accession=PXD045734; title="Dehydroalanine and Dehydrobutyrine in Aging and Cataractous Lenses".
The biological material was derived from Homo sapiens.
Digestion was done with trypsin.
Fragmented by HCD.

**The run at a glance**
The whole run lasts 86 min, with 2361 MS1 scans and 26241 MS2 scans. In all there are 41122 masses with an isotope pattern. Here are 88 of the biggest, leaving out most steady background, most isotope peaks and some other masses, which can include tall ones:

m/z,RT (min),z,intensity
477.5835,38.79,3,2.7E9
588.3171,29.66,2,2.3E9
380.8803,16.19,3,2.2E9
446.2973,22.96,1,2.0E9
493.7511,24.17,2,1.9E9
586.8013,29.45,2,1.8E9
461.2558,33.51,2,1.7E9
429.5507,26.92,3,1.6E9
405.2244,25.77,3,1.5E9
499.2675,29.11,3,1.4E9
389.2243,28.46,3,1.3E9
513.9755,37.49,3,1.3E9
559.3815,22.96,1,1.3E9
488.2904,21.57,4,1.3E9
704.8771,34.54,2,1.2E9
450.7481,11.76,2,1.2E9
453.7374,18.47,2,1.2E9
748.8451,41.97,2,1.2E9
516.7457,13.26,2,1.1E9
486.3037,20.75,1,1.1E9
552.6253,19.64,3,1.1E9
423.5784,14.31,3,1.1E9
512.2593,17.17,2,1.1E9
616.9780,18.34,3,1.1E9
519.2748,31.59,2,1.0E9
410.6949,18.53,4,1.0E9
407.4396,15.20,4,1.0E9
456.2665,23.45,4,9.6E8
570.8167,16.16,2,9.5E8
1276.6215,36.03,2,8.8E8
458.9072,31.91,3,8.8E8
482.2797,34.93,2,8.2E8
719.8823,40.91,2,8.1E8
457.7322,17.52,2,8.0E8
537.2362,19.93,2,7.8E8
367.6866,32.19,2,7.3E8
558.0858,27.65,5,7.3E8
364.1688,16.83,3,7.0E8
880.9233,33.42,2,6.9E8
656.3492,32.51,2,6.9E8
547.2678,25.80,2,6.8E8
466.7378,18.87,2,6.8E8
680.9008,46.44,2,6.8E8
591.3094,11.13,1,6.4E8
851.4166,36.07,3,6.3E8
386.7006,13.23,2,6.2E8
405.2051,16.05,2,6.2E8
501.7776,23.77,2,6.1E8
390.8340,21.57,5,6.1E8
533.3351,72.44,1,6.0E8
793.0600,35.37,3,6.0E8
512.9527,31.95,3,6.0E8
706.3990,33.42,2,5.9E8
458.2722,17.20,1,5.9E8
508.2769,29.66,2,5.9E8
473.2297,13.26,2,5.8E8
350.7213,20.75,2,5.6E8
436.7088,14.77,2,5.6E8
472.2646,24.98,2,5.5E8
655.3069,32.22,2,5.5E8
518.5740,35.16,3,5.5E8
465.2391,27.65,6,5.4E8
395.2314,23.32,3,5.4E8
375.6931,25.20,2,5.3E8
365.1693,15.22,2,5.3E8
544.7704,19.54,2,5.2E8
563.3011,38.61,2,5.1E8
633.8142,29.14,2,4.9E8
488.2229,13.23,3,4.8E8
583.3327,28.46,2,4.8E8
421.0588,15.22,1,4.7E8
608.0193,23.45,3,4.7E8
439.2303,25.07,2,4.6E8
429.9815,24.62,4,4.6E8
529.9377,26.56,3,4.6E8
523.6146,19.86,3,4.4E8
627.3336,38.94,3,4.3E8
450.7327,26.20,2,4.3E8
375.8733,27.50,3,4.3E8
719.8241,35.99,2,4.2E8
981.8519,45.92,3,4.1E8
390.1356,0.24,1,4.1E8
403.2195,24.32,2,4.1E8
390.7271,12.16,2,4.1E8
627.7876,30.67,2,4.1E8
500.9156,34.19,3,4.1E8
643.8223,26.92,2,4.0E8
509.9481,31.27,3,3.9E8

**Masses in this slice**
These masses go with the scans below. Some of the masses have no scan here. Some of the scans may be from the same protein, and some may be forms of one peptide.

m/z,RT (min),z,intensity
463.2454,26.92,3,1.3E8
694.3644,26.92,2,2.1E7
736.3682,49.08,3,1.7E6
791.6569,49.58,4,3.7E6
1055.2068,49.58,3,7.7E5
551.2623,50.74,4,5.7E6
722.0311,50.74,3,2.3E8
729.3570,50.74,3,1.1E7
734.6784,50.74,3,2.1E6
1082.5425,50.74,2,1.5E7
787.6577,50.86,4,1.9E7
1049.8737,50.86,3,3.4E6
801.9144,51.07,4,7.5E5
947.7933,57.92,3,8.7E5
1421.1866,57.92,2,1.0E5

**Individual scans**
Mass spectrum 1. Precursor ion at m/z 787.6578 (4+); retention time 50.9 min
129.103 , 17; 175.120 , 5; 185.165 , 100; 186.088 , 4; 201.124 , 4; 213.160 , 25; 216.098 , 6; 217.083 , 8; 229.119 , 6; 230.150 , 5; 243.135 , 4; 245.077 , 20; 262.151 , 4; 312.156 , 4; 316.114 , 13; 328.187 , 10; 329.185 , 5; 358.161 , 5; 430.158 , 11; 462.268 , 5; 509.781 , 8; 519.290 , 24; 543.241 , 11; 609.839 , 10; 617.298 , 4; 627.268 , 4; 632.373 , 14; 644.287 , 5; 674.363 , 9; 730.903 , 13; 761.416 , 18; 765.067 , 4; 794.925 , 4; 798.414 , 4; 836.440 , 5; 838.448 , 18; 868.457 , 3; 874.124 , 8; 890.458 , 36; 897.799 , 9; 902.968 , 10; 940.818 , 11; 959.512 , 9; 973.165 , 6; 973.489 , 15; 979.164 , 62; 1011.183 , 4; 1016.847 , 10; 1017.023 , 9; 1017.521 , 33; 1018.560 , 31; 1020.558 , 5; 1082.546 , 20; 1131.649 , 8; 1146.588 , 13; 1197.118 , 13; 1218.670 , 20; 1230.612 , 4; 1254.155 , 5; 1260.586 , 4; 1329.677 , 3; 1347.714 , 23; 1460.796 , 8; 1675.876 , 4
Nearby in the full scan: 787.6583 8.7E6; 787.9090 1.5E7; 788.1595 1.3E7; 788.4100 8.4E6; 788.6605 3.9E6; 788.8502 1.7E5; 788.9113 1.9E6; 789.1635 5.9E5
Peak identities: {"175.120": "y1", "185.165": "a2", "186.088": "int. AN", "201.124": "int. SL", "213.160": "b2", "216.098": "int. SQ", "217.083": "int. ES", "229.119": "int. ID", "230.150": "int. TK", "243.135": "int. LE", "245.077": "int. DE", "262.151": "y2", "316.114": "int. DEA", "328.187": "b3", "329.185": "int. NLT", "358.161": "int. IDE", "430.158": "int. DEAN", "462.268": "y4", "509.781": "y9++", "519.290": "y5", "609.839": "y11++", "632.373": "y6", "674.363": "y12++", "730.903": "y13++", "761.416": "y7", "794.925": "y14++", "798.414": "y21+++", "838.448": "y15++", "874.124": "y23+++", "890.458": "y8", "897.799": "y24+++", "902.968": "y16++", "940.818": "y25+++", "959.512": "y17++", "979.164": "y26+++", "1016.847": "y27+++", "1017.023": "y18++", "1018.560": "y9", "1082.546": "y19++", "1146.588": "y20++", "1197.118": "y21++", "1218.670": "y11", "1230.612": "b11", "1347.714": "y12", "1460.796": "y13", "1675.876": "y15"}
Best match: VIDEANLTKMDLESQIESLKEELGSLSR, very high, 99%
Protein: Phakinin (BFSP2, Q13515)

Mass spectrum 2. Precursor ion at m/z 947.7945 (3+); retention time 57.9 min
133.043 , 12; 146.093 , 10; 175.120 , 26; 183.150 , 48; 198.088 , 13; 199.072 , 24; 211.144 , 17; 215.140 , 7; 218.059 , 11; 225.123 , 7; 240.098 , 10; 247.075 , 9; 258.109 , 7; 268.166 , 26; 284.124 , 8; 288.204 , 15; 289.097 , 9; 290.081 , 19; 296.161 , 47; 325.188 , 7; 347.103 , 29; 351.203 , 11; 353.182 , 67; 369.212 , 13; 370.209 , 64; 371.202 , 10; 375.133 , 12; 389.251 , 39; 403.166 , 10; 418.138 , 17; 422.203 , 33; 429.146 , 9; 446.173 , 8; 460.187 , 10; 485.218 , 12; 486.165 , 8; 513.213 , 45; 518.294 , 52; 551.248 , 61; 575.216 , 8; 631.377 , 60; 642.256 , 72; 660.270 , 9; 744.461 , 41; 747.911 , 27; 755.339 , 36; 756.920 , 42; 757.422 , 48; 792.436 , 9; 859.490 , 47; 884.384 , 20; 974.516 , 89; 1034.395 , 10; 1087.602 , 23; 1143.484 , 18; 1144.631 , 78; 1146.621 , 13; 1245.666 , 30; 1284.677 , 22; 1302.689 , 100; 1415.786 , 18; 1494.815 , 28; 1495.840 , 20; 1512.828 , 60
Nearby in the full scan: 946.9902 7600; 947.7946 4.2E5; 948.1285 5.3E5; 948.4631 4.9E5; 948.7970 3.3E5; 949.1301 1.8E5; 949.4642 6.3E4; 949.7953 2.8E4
Peak identities: {"133.043": "C(cam) immonium", "175.120": "y1", "183.150": "int. PI-CO", "211.144": "int. PI", "215.140": "int. TI", "218.059": "int. GC(cam)", "225.123": "b2", "240.098": "int. EQ-H2O", "247.075": "int. MD", "258.109": "int. EQ", "268.166": "a3", "284.124": "int. DAP", "288.204": "y2", "289.097": "int. AGC(cam)", "290.081": "int. C(cam)E", "296.161": "b3", "325.188": "a4", "347.103": "int. GC(cam)E", "353.182": "b4", "369.212": "int. PIGT", "375.133": "int. QMD", "389.251": "y3", "403.166": "int. C(cam)EL", "418.138": "int. AGC(cam)E", "446.173": "int. QMDA", "460.187": "int. GC(cam)EL", "485.218": "a5", "513.213": "b5", "518.294": "y4", "631.377": "y5", "642.256": "b6", "744.461": "y6", "747.911": "y14-H2O++", "755.339": "b7", "756.920": "y14++", "757.422": "y14++ iso1", "792.436": "y15++", "859.490": "y7", "884.384": "b8", "974.516": "y8", "1087.602": "y9", "1143.484": "b10", "1144.631": "y10", "1245.666": "y11", "1284.677": "y12-H2O", "1302.689": "y12", "1415.786": "y13", "1494.815": "y14-H2O", "1512.828": "y14"}
Best match: (pyro)-QLAGC(cam)ELEQMDAPIGTGLDDILETIR, very high, 99%
Protein: Phakinin (BFSP2, Q13515)

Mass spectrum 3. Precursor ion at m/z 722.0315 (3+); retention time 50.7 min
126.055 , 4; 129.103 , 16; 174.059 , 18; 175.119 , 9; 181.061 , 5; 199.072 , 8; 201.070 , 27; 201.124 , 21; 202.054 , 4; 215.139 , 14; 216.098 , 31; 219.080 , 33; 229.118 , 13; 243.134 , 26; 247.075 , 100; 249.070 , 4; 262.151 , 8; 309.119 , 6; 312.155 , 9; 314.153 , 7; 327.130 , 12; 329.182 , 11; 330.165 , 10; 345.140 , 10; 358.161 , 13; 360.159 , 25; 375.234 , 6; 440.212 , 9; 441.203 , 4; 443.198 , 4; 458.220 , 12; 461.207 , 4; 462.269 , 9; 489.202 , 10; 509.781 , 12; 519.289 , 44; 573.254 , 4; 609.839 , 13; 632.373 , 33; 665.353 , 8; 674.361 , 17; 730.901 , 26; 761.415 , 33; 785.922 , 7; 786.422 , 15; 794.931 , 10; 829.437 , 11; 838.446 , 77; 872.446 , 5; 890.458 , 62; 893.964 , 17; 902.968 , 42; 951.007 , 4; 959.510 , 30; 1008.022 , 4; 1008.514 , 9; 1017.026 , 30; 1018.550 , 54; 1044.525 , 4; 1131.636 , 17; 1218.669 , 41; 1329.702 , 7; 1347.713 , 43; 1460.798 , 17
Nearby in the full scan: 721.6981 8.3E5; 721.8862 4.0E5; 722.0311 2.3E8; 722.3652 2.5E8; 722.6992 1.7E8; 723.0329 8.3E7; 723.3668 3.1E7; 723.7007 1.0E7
Relative to scan 1, the neutral mass is about 983.53 Da lighter. Shared peaks include scan 1's y12++, y13, y13++, y14++, y15++, y16++, y17++ and y18++. Moved by the same mass: that scan's b11 to 247.075 (b2 here).
Peak identities: {"175.119": "y1", "201.124": "int. SL", "215.139": "int. LE-CO", "216.098": "int. SQ", "219.080": "a2", "229.118": "int. DL", "243.134": "int. LE", "247.075": "b2", "262.151": "y2", "312.155": "int. LES-H2O", "327.130": "int. ESQ-H2O", "329.182": "int. SQI", "330.165": "int. LES", "345.140": "int. ESQ", "358.161": "int. DLE", "360.159": "b3", "375.234": "y3", "461.207": "a4", "462.269": "y4", "489.202": "b4", "509.781": "y9++", "519.289": "y5", "609.839": "y11++", "632.373": "y6", "665.353": "y12-H2O++", "674.361": "y12++", "730.901": "y13++", "761.415": "y7", "785.922": "y14-H2O++", "786.422": "y14-NH3++", "794.931": "y14++", "829.437": "y15-H2O++", "838.446": "y15++", "872.446": "y8-H2O", "890.458": "y8", "893.964": "y16-H2O++", "902.968": "y16++", "959.510": "y17++", "1008.022": "y18-H2O++", "1008.514": "y18-NH3++", "1017.026": "y18++", "1018.550": "y9", "1131.636": "y10", "1218.669": "y11", "1329.702": "y12-H2O", "1347.713": "y12", "1460.798": "y13"}
Best match: MDLESQIESLKEELGSLSR, very high, 99%
Protein: Phakinin (BFSP2, Q13515)

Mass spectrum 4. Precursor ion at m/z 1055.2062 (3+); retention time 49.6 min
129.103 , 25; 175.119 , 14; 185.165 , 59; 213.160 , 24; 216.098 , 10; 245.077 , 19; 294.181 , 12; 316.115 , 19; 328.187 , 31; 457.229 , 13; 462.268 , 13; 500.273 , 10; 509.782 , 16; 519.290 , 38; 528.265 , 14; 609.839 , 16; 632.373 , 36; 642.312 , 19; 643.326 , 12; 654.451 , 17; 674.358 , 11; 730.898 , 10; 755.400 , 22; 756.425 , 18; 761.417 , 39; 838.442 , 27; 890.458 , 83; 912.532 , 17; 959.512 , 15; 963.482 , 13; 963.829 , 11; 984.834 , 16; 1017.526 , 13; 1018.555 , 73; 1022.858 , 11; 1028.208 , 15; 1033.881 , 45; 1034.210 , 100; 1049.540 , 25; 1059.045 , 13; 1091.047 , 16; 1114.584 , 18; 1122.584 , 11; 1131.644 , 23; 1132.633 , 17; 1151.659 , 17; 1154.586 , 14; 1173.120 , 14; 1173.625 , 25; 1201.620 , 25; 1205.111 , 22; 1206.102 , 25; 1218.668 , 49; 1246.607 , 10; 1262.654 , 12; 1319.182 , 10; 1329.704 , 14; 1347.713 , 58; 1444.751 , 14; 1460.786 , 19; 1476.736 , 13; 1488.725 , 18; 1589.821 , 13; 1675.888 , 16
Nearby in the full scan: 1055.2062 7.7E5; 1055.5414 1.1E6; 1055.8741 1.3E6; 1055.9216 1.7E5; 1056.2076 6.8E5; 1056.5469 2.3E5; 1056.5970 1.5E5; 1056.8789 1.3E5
Relative to scan 1, this peptide measures about 15.99 Da heavier. The peaks in common include scan 1's y11++, y12, y12++, y13, y13++, y15, y15++ and y17++. Shifted by that mass, divided by the ion's charge: that scan's b11 to 1246.607, y20++ to 1154.586, y21++ to 1205.111.
Peak identities: {"175.119": "y1", "185.165": "a2", "213.160": "b2", "216.098": "int. SQ", "245.077": "int. DE", "316.115": "int. DEA", "328.187": "b3", "457.229": "b4", "462.268": "y4", "500.273": "a5", "509.782": "y9++", "519.290": "y5", "528.265": "b5", "609.839": "y11++", "632.373": "y6", "642.312": "b6", "674.358": "y12++", "730.898": "y13++", "755.400": "b7", "761.417": "y7", "838.442": "y15++", "890.458": "y8", "959.512": "y17++", "1018.555": "y9", "1033.881": "precursor-CH4SO+++", "1034.210": "precursor-CH4SO+++ iso1", "1049.540": "precursor-NH3+++", "1122.584": "y20-CH4SO++", "1131.644": "y10", "1154.586": "y20++", "1173.120": "y21-CH4SO++", "1173.625": "y21-CH4SO++ iso1", "1205.111": "y21++", "1218.668": "y11", "1246.607": "b11", "1329.704": "y12-H2O", "1347.713": "y12", "1460.786": "y13", "1488.725": "b13", "1675.888": "y15"}
Best match: VIDEANLTKM(ox)DLESQIESLKEELGSLSR, very high, 99%
Protein: Phakinin (BFSP2, Q13515)

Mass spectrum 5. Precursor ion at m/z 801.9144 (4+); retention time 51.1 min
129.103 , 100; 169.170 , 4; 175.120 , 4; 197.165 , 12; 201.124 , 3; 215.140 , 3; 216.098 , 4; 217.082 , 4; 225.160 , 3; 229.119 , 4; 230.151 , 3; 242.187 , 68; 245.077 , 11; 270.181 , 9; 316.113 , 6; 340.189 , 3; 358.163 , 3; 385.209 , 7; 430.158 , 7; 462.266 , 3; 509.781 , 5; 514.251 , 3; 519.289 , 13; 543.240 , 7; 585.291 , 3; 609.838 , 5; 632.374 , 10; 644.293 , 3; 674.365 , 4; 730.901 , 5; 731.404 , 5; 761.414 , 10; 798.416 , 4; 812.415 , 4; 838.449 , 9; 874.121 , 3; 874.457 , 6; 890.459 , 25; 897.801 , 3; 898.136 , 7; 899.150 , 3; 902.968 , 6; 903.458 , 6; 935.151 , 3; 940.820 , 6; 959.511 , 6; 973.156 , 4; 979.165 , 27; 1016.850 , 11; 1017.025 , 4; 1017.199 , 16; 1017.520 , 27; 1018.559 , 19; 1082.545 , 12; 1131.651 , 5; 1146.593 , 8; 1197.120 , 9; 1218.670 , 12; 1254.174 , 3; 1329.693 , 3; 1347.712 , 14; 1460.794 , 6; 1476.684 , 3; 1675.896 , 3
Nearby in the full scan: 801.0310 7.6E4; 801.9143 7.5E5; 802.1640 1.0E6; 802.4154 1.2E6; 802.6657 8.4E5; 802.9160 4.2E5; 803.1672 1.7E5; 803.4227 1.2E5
Compared with scan 1, this peptide measures about 57.03 Da heavier. Shared peaks include that scan's y20++, y21++, y21+++, y23+++, y24+++, y25+++, y26+++ and y27+++. Shifted by that mass: scan 1's b2 to 270.181, b3 to 385.209.
Peak identities: {"129.103": "a1", "175.120": "y1", "201.124": "int. SL", "215.140": "int. LT", "216.098": "int. SQ", "217.082": "int. ES", "229.119": "int. ID", "230.151": "int. TK", "242.187": "a2", "245.077": "int. DE", "270.181": "b2", "316.113": "int. DEA", "340.189": "y9+++", "358.163": "int. IDE", "385.209": "b3", "430.158": "int. DEAN", "462.266": "y4", "509.781": "y9++", "514.251": "b4", "519.289": "y5", "585.291": "b5", "609.838": "y11++", "632.374": "y6", "674.365": "y12++", "730.901": "y13++", "731.404": "y13++ iso1", "761.414": "y7", "798.416": "y21+++", "812.415": "b7", "838.449": "y15++", "874.121": "y23+++", "874.457": "y23+++ iso1", "890.459": "y8", "897.801": "y24+++", "898.136": "y24+++ iso1", "902.968": "y16++", "940.820": "y25+++", "959.511": "y17++", "979.165": "y26+++", "1016.850": "y27+++", "1017.025": "y18++", "1018.559": "y9", "1082.545": "y19++", "1146.593": "y20++", "1197.120": "y21++", "1218.670": "y11", "1329.693": "y12-H2O", "1347.712": "y12", "1460.794": "y13", "1675.896": "y15"}
Best match: (cam)-VIDEANLTKMDLESQIESLKEELGSLSR, high, 85%
Protein: Phakinin (BFSP2, Q13515)

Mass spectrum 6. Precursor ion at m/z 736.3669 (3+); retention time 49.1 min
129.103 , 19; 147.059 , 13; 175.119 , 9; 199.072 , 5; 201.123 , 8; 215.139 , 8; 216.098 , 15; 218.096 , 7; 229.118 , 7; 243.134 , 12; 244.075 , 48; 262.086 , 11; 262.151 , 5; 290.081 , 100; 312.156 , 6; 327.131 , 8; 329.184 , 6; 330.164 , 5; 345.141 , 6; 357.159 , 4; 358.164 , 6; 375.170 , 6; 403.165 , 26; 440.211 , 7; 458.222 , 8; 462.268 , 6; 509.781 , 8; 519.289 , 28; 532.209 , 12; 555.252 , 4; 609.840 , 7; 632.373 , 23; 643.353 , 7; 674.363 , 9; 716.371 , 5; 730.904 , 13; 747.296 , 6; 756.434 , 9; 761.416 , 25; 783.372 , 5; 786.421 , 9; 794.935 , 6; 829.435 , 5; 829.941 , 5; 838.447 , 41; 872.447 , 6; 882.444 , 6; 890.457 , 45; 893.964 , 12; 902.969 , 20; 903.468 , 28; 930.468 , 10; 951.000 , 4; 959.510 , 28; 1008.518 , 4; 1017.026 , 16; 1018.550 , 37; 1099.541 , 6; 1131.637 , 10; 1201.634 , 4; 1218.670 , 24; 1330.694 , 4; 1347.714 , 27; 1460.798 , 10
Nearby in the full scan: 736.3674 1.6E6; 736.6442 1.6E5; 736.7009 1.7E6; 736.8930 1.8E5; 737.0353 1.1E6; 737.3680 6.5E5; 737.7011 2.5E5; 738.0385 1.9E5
Against scan 3, the neutral mass is about 43.01 Da heavier. Recurring here: that scan's y12++, y13, y13++, y14++, y15++, y16++, y17++ and y18++. Moved by the same mass: scan 3's b2 to 290.081, b3 to 403.165, b4 to 532.209.
Peak identities: {"147.059": "a1", "175.119": "y1", "201.123": "int. SL", "215.139": "int. LE-CO", "216.098": "int. SQ", "229.118": "int. DL", "243.134": "int. LE", "262.086": "a2", "262.151": "y2", "290.081": "b2", "312.156": "int. LES-H2O", "327.131": "int. ESQ-H2O", "329.184": "int. SQI", "330.164": "int. LES", "345.141": "int. ESQ", "358.164": "int. DLE", "375.170": "a3", "403.165": "b3", "458.222": "int. LESQ", "462.268": "y4", "509.781": "y9++", "519.289": "y5", "532.209": "b4", "609.840": "y11++", "632.373": "y6", "674.363": "y12++", "730.904": "y13++", "747.296": "b6", "761.416": "y7", "786.421": "y14-NH3++", "794.935": "y14++", "829.435": "y15-H2O++", "829.941": "y15-NH3++", "838.447": "y15++", "872.447": "y8-H2O", "890.457": "y8", "893.964": "y16-H2O++", "902.969": "y16++", "903.468": "y16++ iso1", "951.000": "y17-NH3++", "959.510": "y17++", "1008.518": "y18-NH3++", "1017.026": "y18++", "1018.550": "y9", "1131.637": "y10", "1201.634": "y11-NH3", "1218.670": "y11", "1330.694": "y12-NH3", "1347.714": "y12", "1460.798": "y13"}
Best match: (carb)-MDLESQIESLKEELGSLSR, high, 85%
Protein: Phakinin (BFSP2, Q13515)

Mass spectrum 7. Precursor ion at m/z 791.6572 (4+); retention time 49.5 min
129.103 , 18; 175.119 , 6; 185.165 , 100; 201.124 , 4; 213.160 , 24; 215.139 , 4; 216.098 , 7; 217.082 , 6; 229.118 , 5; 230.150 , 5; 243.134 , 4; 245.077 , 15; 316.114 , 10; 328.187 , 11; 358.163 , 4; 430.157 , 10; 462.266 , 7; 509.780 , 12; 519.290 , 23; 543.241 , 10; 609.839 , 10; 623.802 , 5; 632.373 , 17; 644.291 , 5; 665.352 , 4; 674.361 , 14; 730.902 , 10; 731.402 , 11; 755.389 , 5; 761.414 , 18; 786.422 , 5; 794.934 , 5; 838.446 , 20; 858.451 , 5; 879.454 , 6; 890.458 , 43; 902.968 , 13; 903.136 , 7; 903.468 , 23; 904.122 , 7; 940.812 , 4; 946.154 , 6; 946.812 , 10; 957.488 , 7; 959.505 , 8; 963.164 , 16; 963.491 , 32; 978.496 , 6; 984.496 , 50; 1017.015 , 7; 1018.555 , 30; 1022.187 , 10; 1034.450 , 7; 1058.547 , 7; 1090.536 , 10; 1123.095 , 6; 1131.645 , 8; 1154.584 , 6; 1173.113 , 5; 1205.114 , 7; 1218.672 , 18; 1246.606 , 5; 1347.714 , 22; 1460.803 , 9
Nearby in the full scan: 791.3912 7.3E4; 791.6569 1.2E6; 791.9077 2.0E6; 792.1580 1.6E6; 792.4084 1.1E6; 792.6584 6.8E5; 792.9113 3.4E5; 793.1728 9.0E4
The same neutral mass as scan 4, at another charge and at about the same time. The peaks in common include that scan's y12, y12++, y13, y13++, y15++, y17++, y20++ and y21++.
Peak identities: {"175.119": "y1", "185.165": "a2", "201.124": "int. SL", "213.160": "b2", "215.139": "int. LT", "216.098": "int. SQ", "217.082": "int. ES", "229.118": "int. ID", "230.150": "int. TK", "243.134": "int. LE", "245.077": "int. DE", "316.114": "int. DEA", "328.187": "b3", "358.163": "int. IDE", "430.157": "int. DEAN", "462.266": "y4", "509.780": "y9++", "519.290": "y5", "609.839": "y11++", "623.802": "b11++", "632.373": "y6", "665.352": "y12-H2O++", "674.361": "y12++", "730.902": "y13++", "731.402": "y13++ iso1", "755.389": "b7", "761.414": "y7", "786.422": "y14-NH3++", "794.934": "y14++", "838.446": "y15++", "879.454": "y23+++", "890.458": "y8", "902.968": "y16++", "903.136": "y24+++", "903.468": "y24+++ iso1", "946.154": "y25+++", "959.505": "y17++", "984.496": "y26+++", "1017.015": "y18++", "1018.555": "y9", "1022.187": "y27+++", "1058.547": "y19-CH4SO++", "1090.536": "y19++", "1131.645": "y10", "1154.584": "y20++", "1173.113": "y21-CH4SO++", "1205.114": "y21++", "1218.672": "y11", "1246.606": "b11", "1347.714": "y12", "1460.803": "y13"}
Best match: VIDEANLTKM(ox)DLESQIESLKEELGSLSR, very high, 99%
Protein: Phakinin (BFSP2, Q13515)

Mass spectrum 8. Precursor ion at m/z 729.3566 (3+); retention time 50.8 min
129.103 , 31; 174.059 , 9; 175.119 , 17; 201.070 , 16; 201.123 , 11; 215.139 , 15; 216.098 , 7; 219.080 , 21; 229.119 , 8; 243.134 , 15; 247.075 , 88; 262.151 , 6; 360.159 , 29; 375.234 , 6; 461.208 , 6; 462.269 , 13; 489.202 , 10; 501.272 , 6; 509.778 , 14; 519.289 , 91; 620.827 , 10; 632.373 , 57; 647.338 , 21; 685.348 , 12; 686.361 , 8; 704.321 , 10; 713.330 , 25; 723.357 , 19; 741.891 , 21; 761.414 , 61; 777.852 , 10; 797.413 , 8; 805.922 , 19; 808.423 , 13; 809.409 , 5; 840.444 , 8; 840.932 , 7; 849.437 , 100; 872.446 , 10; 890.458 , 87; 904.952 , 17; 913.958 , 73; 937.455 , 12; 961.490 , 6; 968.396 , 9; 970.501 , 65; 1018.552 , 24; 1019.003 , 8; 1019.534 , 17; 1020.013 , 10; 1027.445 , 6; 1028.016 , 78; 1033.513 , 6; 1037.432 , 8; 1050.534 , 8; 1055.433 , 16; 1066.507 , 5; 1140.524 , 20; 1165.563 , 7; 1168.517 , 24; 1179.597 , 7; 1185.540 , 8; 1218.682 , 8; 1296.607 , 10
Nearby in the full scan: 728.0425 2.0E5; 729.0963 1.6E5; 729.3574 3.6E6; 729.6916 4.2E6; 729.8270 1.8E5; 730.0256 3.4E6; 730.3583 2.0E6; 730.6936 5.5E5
Relative to scan 3, the neutral mass is about 21.98 Da heavier. Recurring here: scan 3's y3, y4, y5, y6, y7, y8, y9 and y9++. Moved by the same mass, divided by the ion's charge: that scan's y12++ to 685.348, y13++ to 741.891, y14++ to 805.922, y15++ to 849.437, y16++ to 913.958.
Peak identities: {"175.119": "y1", "201.123": "int. SL", "215.139": "int. LE-CO", "216.098": "int. SQ", "219.080": "a2", "229.119": "int. DL", "243.134": "int. LE", "247.075": "b2", "262.151": "y2", "360.159": "b3", "375.234": "y3", "461.208": "a4", "462.269": "y4", "489.202": "b4", "509.778": "y9++", "519.289": "y5", "632.373": "y6", "647.338": "y17+++", "685.348": "y12++", "704.321": "b12-H2O++", "713.330": "b12++", "723.357": "precursor-H2O+++", "741.891": "y13++", "761.414": "y7", "777.852": "b13++", "797.413": "y14-NH3++", "805.922": "y14++", "840.932": "y15-NH3++", "849.437": "y15++", "872.446": "y8-H2O", "890.458": "y8", "904.952": "y16-H2O++", "913.958": "y16++", "961.490": "y17-H2O++", "968.396": "b8", "970.501": "y17++", "1018.552": "y9", "1019.003": "y18-H2O++", "1028.016": "y18++", "1055.433": "b9", "1140.524": "a10", "1168.517": "b10", "1296.607": "b11"}
Best match: MDLESQIESLKEELGSLSR + a sodium ion in place of a proton (+21.982 Da) (site open), high, 90%
Protein: Phakinin (BFSP2, Q13515)

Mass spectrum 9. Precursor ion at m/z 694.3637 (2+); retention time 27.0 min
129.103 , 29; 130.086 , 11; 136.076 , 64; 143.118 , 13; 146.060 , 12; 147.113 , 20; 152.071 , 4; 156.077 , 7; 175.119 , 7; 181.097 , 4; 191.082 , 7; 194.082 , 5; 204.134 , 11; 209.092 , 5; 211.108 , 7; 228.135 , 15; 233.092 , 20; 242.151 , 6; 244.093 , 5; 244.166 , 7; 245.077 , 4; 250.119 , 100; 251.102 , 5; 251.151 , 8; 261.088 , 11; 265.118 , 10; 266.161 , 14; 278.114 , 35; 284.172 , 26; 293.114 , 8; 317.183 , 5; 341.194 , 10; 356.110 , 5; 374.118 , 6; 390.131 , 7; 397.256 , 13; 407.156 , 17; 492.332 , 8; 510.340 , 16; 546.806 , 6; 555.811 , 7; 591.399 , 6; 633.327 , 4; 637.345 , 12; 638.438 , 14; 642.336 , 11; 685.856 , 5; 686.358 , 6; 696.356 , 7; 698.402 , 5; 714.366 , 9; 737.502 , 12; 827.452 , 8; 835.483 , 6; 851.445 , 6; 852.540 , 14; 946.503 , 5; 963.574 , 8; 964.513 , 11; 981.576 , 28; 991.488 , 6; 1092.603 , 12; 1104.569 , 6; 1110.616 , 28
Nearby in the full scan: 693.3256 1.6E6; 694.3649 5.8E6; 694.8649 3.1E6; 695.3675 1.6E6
Peak identities: {"129.103": "y1-H2O", "130.086": "y1-NH3", "136.076": "Y immonium", "147.113": "y1", "245.077": "int. ED", "250.119": "a2", "251.151": "int. LH", "261.088": "b2-NH3", "265.118": "int. YE-CO", "266.161": "y2-H2O", "278.114": "b2", "284.172": "y2", "293.114": "int. YE", "356.110": "int. EED-H2O", "374.118": "int. EED", "390.131": "b3-NH3", "397.256": "y3", "407.156": "b3", "492.332": "y4-H2O", "510.340": "y4", "546.806": "y9-H2O++", "555.811": "y9++", "637.345": "y10++", "638.438": "y5", "685.856": "precursor-NH3++", "686.358": "precursor-NH3++ iso1", "737.502": "y6", "852.540": "y7", "963.574": "y8-H2O", "981.576": "y8", "1092.603": "y9-H2O", "1104.569": "b9", "1110.616": "y9"}
Best match: NYEEDVKLLHK, very high, 99%
Protein: Phakinin (BFSP2, Q13515)

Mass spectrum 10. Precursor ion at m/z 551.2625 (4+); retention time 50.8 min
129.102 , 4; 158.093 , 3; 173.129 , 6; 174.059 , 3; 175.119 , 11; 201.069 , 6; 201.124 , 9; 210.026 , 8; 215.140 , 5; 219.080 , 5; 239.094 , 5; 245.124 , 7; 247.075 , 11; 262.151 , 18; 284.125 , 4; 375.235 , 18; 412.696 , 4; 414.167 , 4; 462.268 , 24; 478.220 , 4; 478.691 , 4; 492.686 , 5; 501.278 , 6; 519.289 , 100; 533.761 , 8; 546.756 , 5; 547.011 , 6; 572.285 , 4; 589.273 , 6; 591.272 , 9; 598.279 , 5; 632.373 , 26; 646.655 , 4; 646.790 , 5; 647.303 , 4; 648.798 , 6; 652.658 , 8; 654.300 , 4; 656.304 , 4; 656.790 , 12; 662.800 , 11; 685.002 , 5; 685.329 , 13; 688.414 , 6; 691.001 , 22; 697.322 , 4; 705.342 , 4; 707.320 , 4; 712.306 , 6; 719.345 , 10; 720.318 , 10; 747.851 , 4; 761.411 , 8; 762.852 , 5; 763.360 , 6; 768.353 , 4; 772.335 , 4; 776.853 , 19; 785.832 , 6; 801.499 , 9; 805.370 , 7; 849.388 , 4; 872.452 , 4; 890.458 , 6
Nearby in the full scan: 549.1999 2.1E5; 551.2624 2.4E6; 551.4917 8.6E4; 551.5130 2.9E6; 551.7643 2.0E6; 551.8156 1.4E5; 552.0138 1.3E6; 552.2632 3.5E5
Relative to scan 3, the neutral mass is about 37.95 Da heavier. The peaks in common include scan 3's y1, y2, y3, y4, y5, y6, y7 and y8.
Peak identities: {"158.093": "y1-NH3", "173.129": "int. SL-CO", "175.119": "y1", "201.124": "int. SL", "219.080": "a2", "245.124": "y2-NH3", "247.075": "b2", "262.151": "y2", "375.235": "y3", "462.268": "y4", "501.278": "y5-H2O", "519.289": "y5", "546.756": "precursor-H2O++++", "547.011": "precursor-NH3++++", "632.373": "y6", "652.658": "y17+++", "656.790": "b11++", "691.001": "y18+++", "712.306": "b12-H2O++", "761.411": "y7", "785.832": "b13++", "872.452": "y8-H2O", "890.458": "y8"}
Best match: MDLESQIESLKEELGSLSR with a calcium ion in place of two protons (+37.947 Da) (unlocalised), high, 90%
Protein: Phakinin (BFSP2, Q13515)

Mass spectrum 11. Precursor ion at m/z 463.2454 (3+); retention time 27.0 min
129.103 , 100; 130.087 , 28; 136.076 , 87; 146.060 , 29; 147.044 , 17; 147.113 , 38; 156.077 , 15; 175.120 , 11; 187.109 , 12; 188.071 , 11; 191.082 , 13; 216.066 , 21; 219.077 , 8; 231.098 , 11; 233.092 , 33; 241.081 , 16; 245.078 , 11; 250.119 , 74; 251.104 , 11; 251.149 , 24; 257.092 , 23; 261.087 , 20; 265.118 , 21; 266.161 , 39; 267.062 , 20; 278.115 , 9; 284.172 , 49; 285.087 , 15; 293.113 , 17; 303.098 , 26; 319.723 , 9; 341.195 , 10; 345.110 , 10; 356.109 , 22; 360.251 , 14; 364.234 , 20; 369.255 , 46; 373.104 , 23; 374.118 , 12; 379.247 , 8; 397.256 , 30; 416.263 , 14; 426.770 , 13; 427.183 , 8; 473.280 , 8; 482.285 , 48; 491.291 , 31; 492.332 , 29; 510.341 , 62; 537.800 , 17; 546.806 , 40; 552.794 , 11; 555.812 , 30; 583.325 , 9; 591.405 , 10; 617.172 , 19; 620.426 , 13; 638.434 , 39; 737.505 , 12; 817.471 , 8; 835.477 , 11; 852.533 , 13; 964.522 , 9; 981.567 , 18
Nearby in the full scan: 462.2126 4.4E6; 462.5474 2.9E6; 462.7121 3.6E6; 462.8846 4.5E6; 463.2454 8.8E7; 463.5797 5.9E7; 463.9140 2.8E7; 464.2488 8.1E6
Same neutral mass as scan 9, in a different charge state and at about the same time. Recurring here: that scan's y2, y3, y4, y5, y6, y7, y8 and y9++.
Peak identities: {"129.103": "y1-H2O", "130.087": "y1-NH3", "136.076": "Y immonium", "147.113": "y1", "245.078": "int. ED", "250.119": "a2", "251.149": "int. LH", "261.087": "b2-NH3", "265.118": "int. YE-CO", "266.161": "y2-H2O", "278.115": "b2", "284.172": "y2", "293.113": "int. YE", "319.723": "y5++", "356.109": "int. EED-H2O", "364.234": "int. LLH", "369.255": "y6++", "374.118": "int. EED", "379.247": "y3-H2O", "397.256": "y3", "426.770": "y7++", "482.285": "y8-H2O++", "491.291": "y8++", "492.332": "y4-H2O", "510.341": "y4", "546.806": "y9-H2O++", "555.812": "y9++", "638.434": "y5", "737.505": "y6", "852.533": "y7", "981.567": "y8"}
Best match: NYEEDVKLLHK, very high, 99%
Protein: Phakinin (BFSP2, Q13515)

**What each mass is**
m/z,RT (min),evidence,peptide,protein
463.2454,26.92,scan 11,NYEEDVKLLHK,BFSP2
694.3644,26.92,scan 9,NYEEDVKLLHK,BFSP2
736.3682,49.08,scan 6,(carb)-MDLESQIESLKEELGSLSR,BFSP2
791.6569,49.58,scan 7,VIDEANLTKM(ox)DLESQIESLKEELGSLSR,BFSP2
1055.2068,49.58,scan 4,VIDEANLTKM(ox)DLESQIESLKEELGSLSR,BFSP2
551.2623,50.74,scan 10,MDLESQIESLKEELGSLSR + a calcium ion in place of two protons (+37.947 Da) (site open),BFSP2
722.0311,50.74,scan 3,MDLESQIESLKEELGSLSR,BFSP2
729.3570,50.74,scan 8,MDLESQIESLKEELGSLSR + a sodium ion in place of a proton (+21.982 Da) (site open),BFSP2
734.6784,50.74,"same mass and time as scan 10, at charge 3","MDLESQIESLKEELGSLSR and a calcium ion in place of two protons (+37.947 Da), position not fixed by the fragments",BFSP2
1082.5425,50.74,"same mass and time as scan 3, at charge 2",MDLESQIESLKEELGSLSR,BFSP2
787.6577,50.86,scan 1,VIDEANLTKMDLESQIESLKEELGSLSR,BFSP2
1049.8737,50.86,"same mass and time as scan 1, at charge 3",VIDEANLTKMDLESQIESLKEELGSLSR,BFSP2
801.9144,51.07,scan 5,(cam)-VIDEANLTKMDLESQIESLKEELGSLSR,BFSP2
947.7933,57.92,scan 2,(pyro)-QLAGC(cam)ELEQMDAPIGTGLDDILETIR,BFSP2
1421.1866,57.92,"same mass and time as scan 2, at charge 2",(pyro)-QLAGC(cam)ELEQMDAPIGTGLDDILETIR,BFSP2

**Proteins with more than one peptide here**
- Scans 1, 2, 3, 4, 5, 6, 7, 8, 9, 10 and 11: 4 peptides of Phakinin (BFSP2, Q13515). These scans cover residues 212-276 of its 415 residues.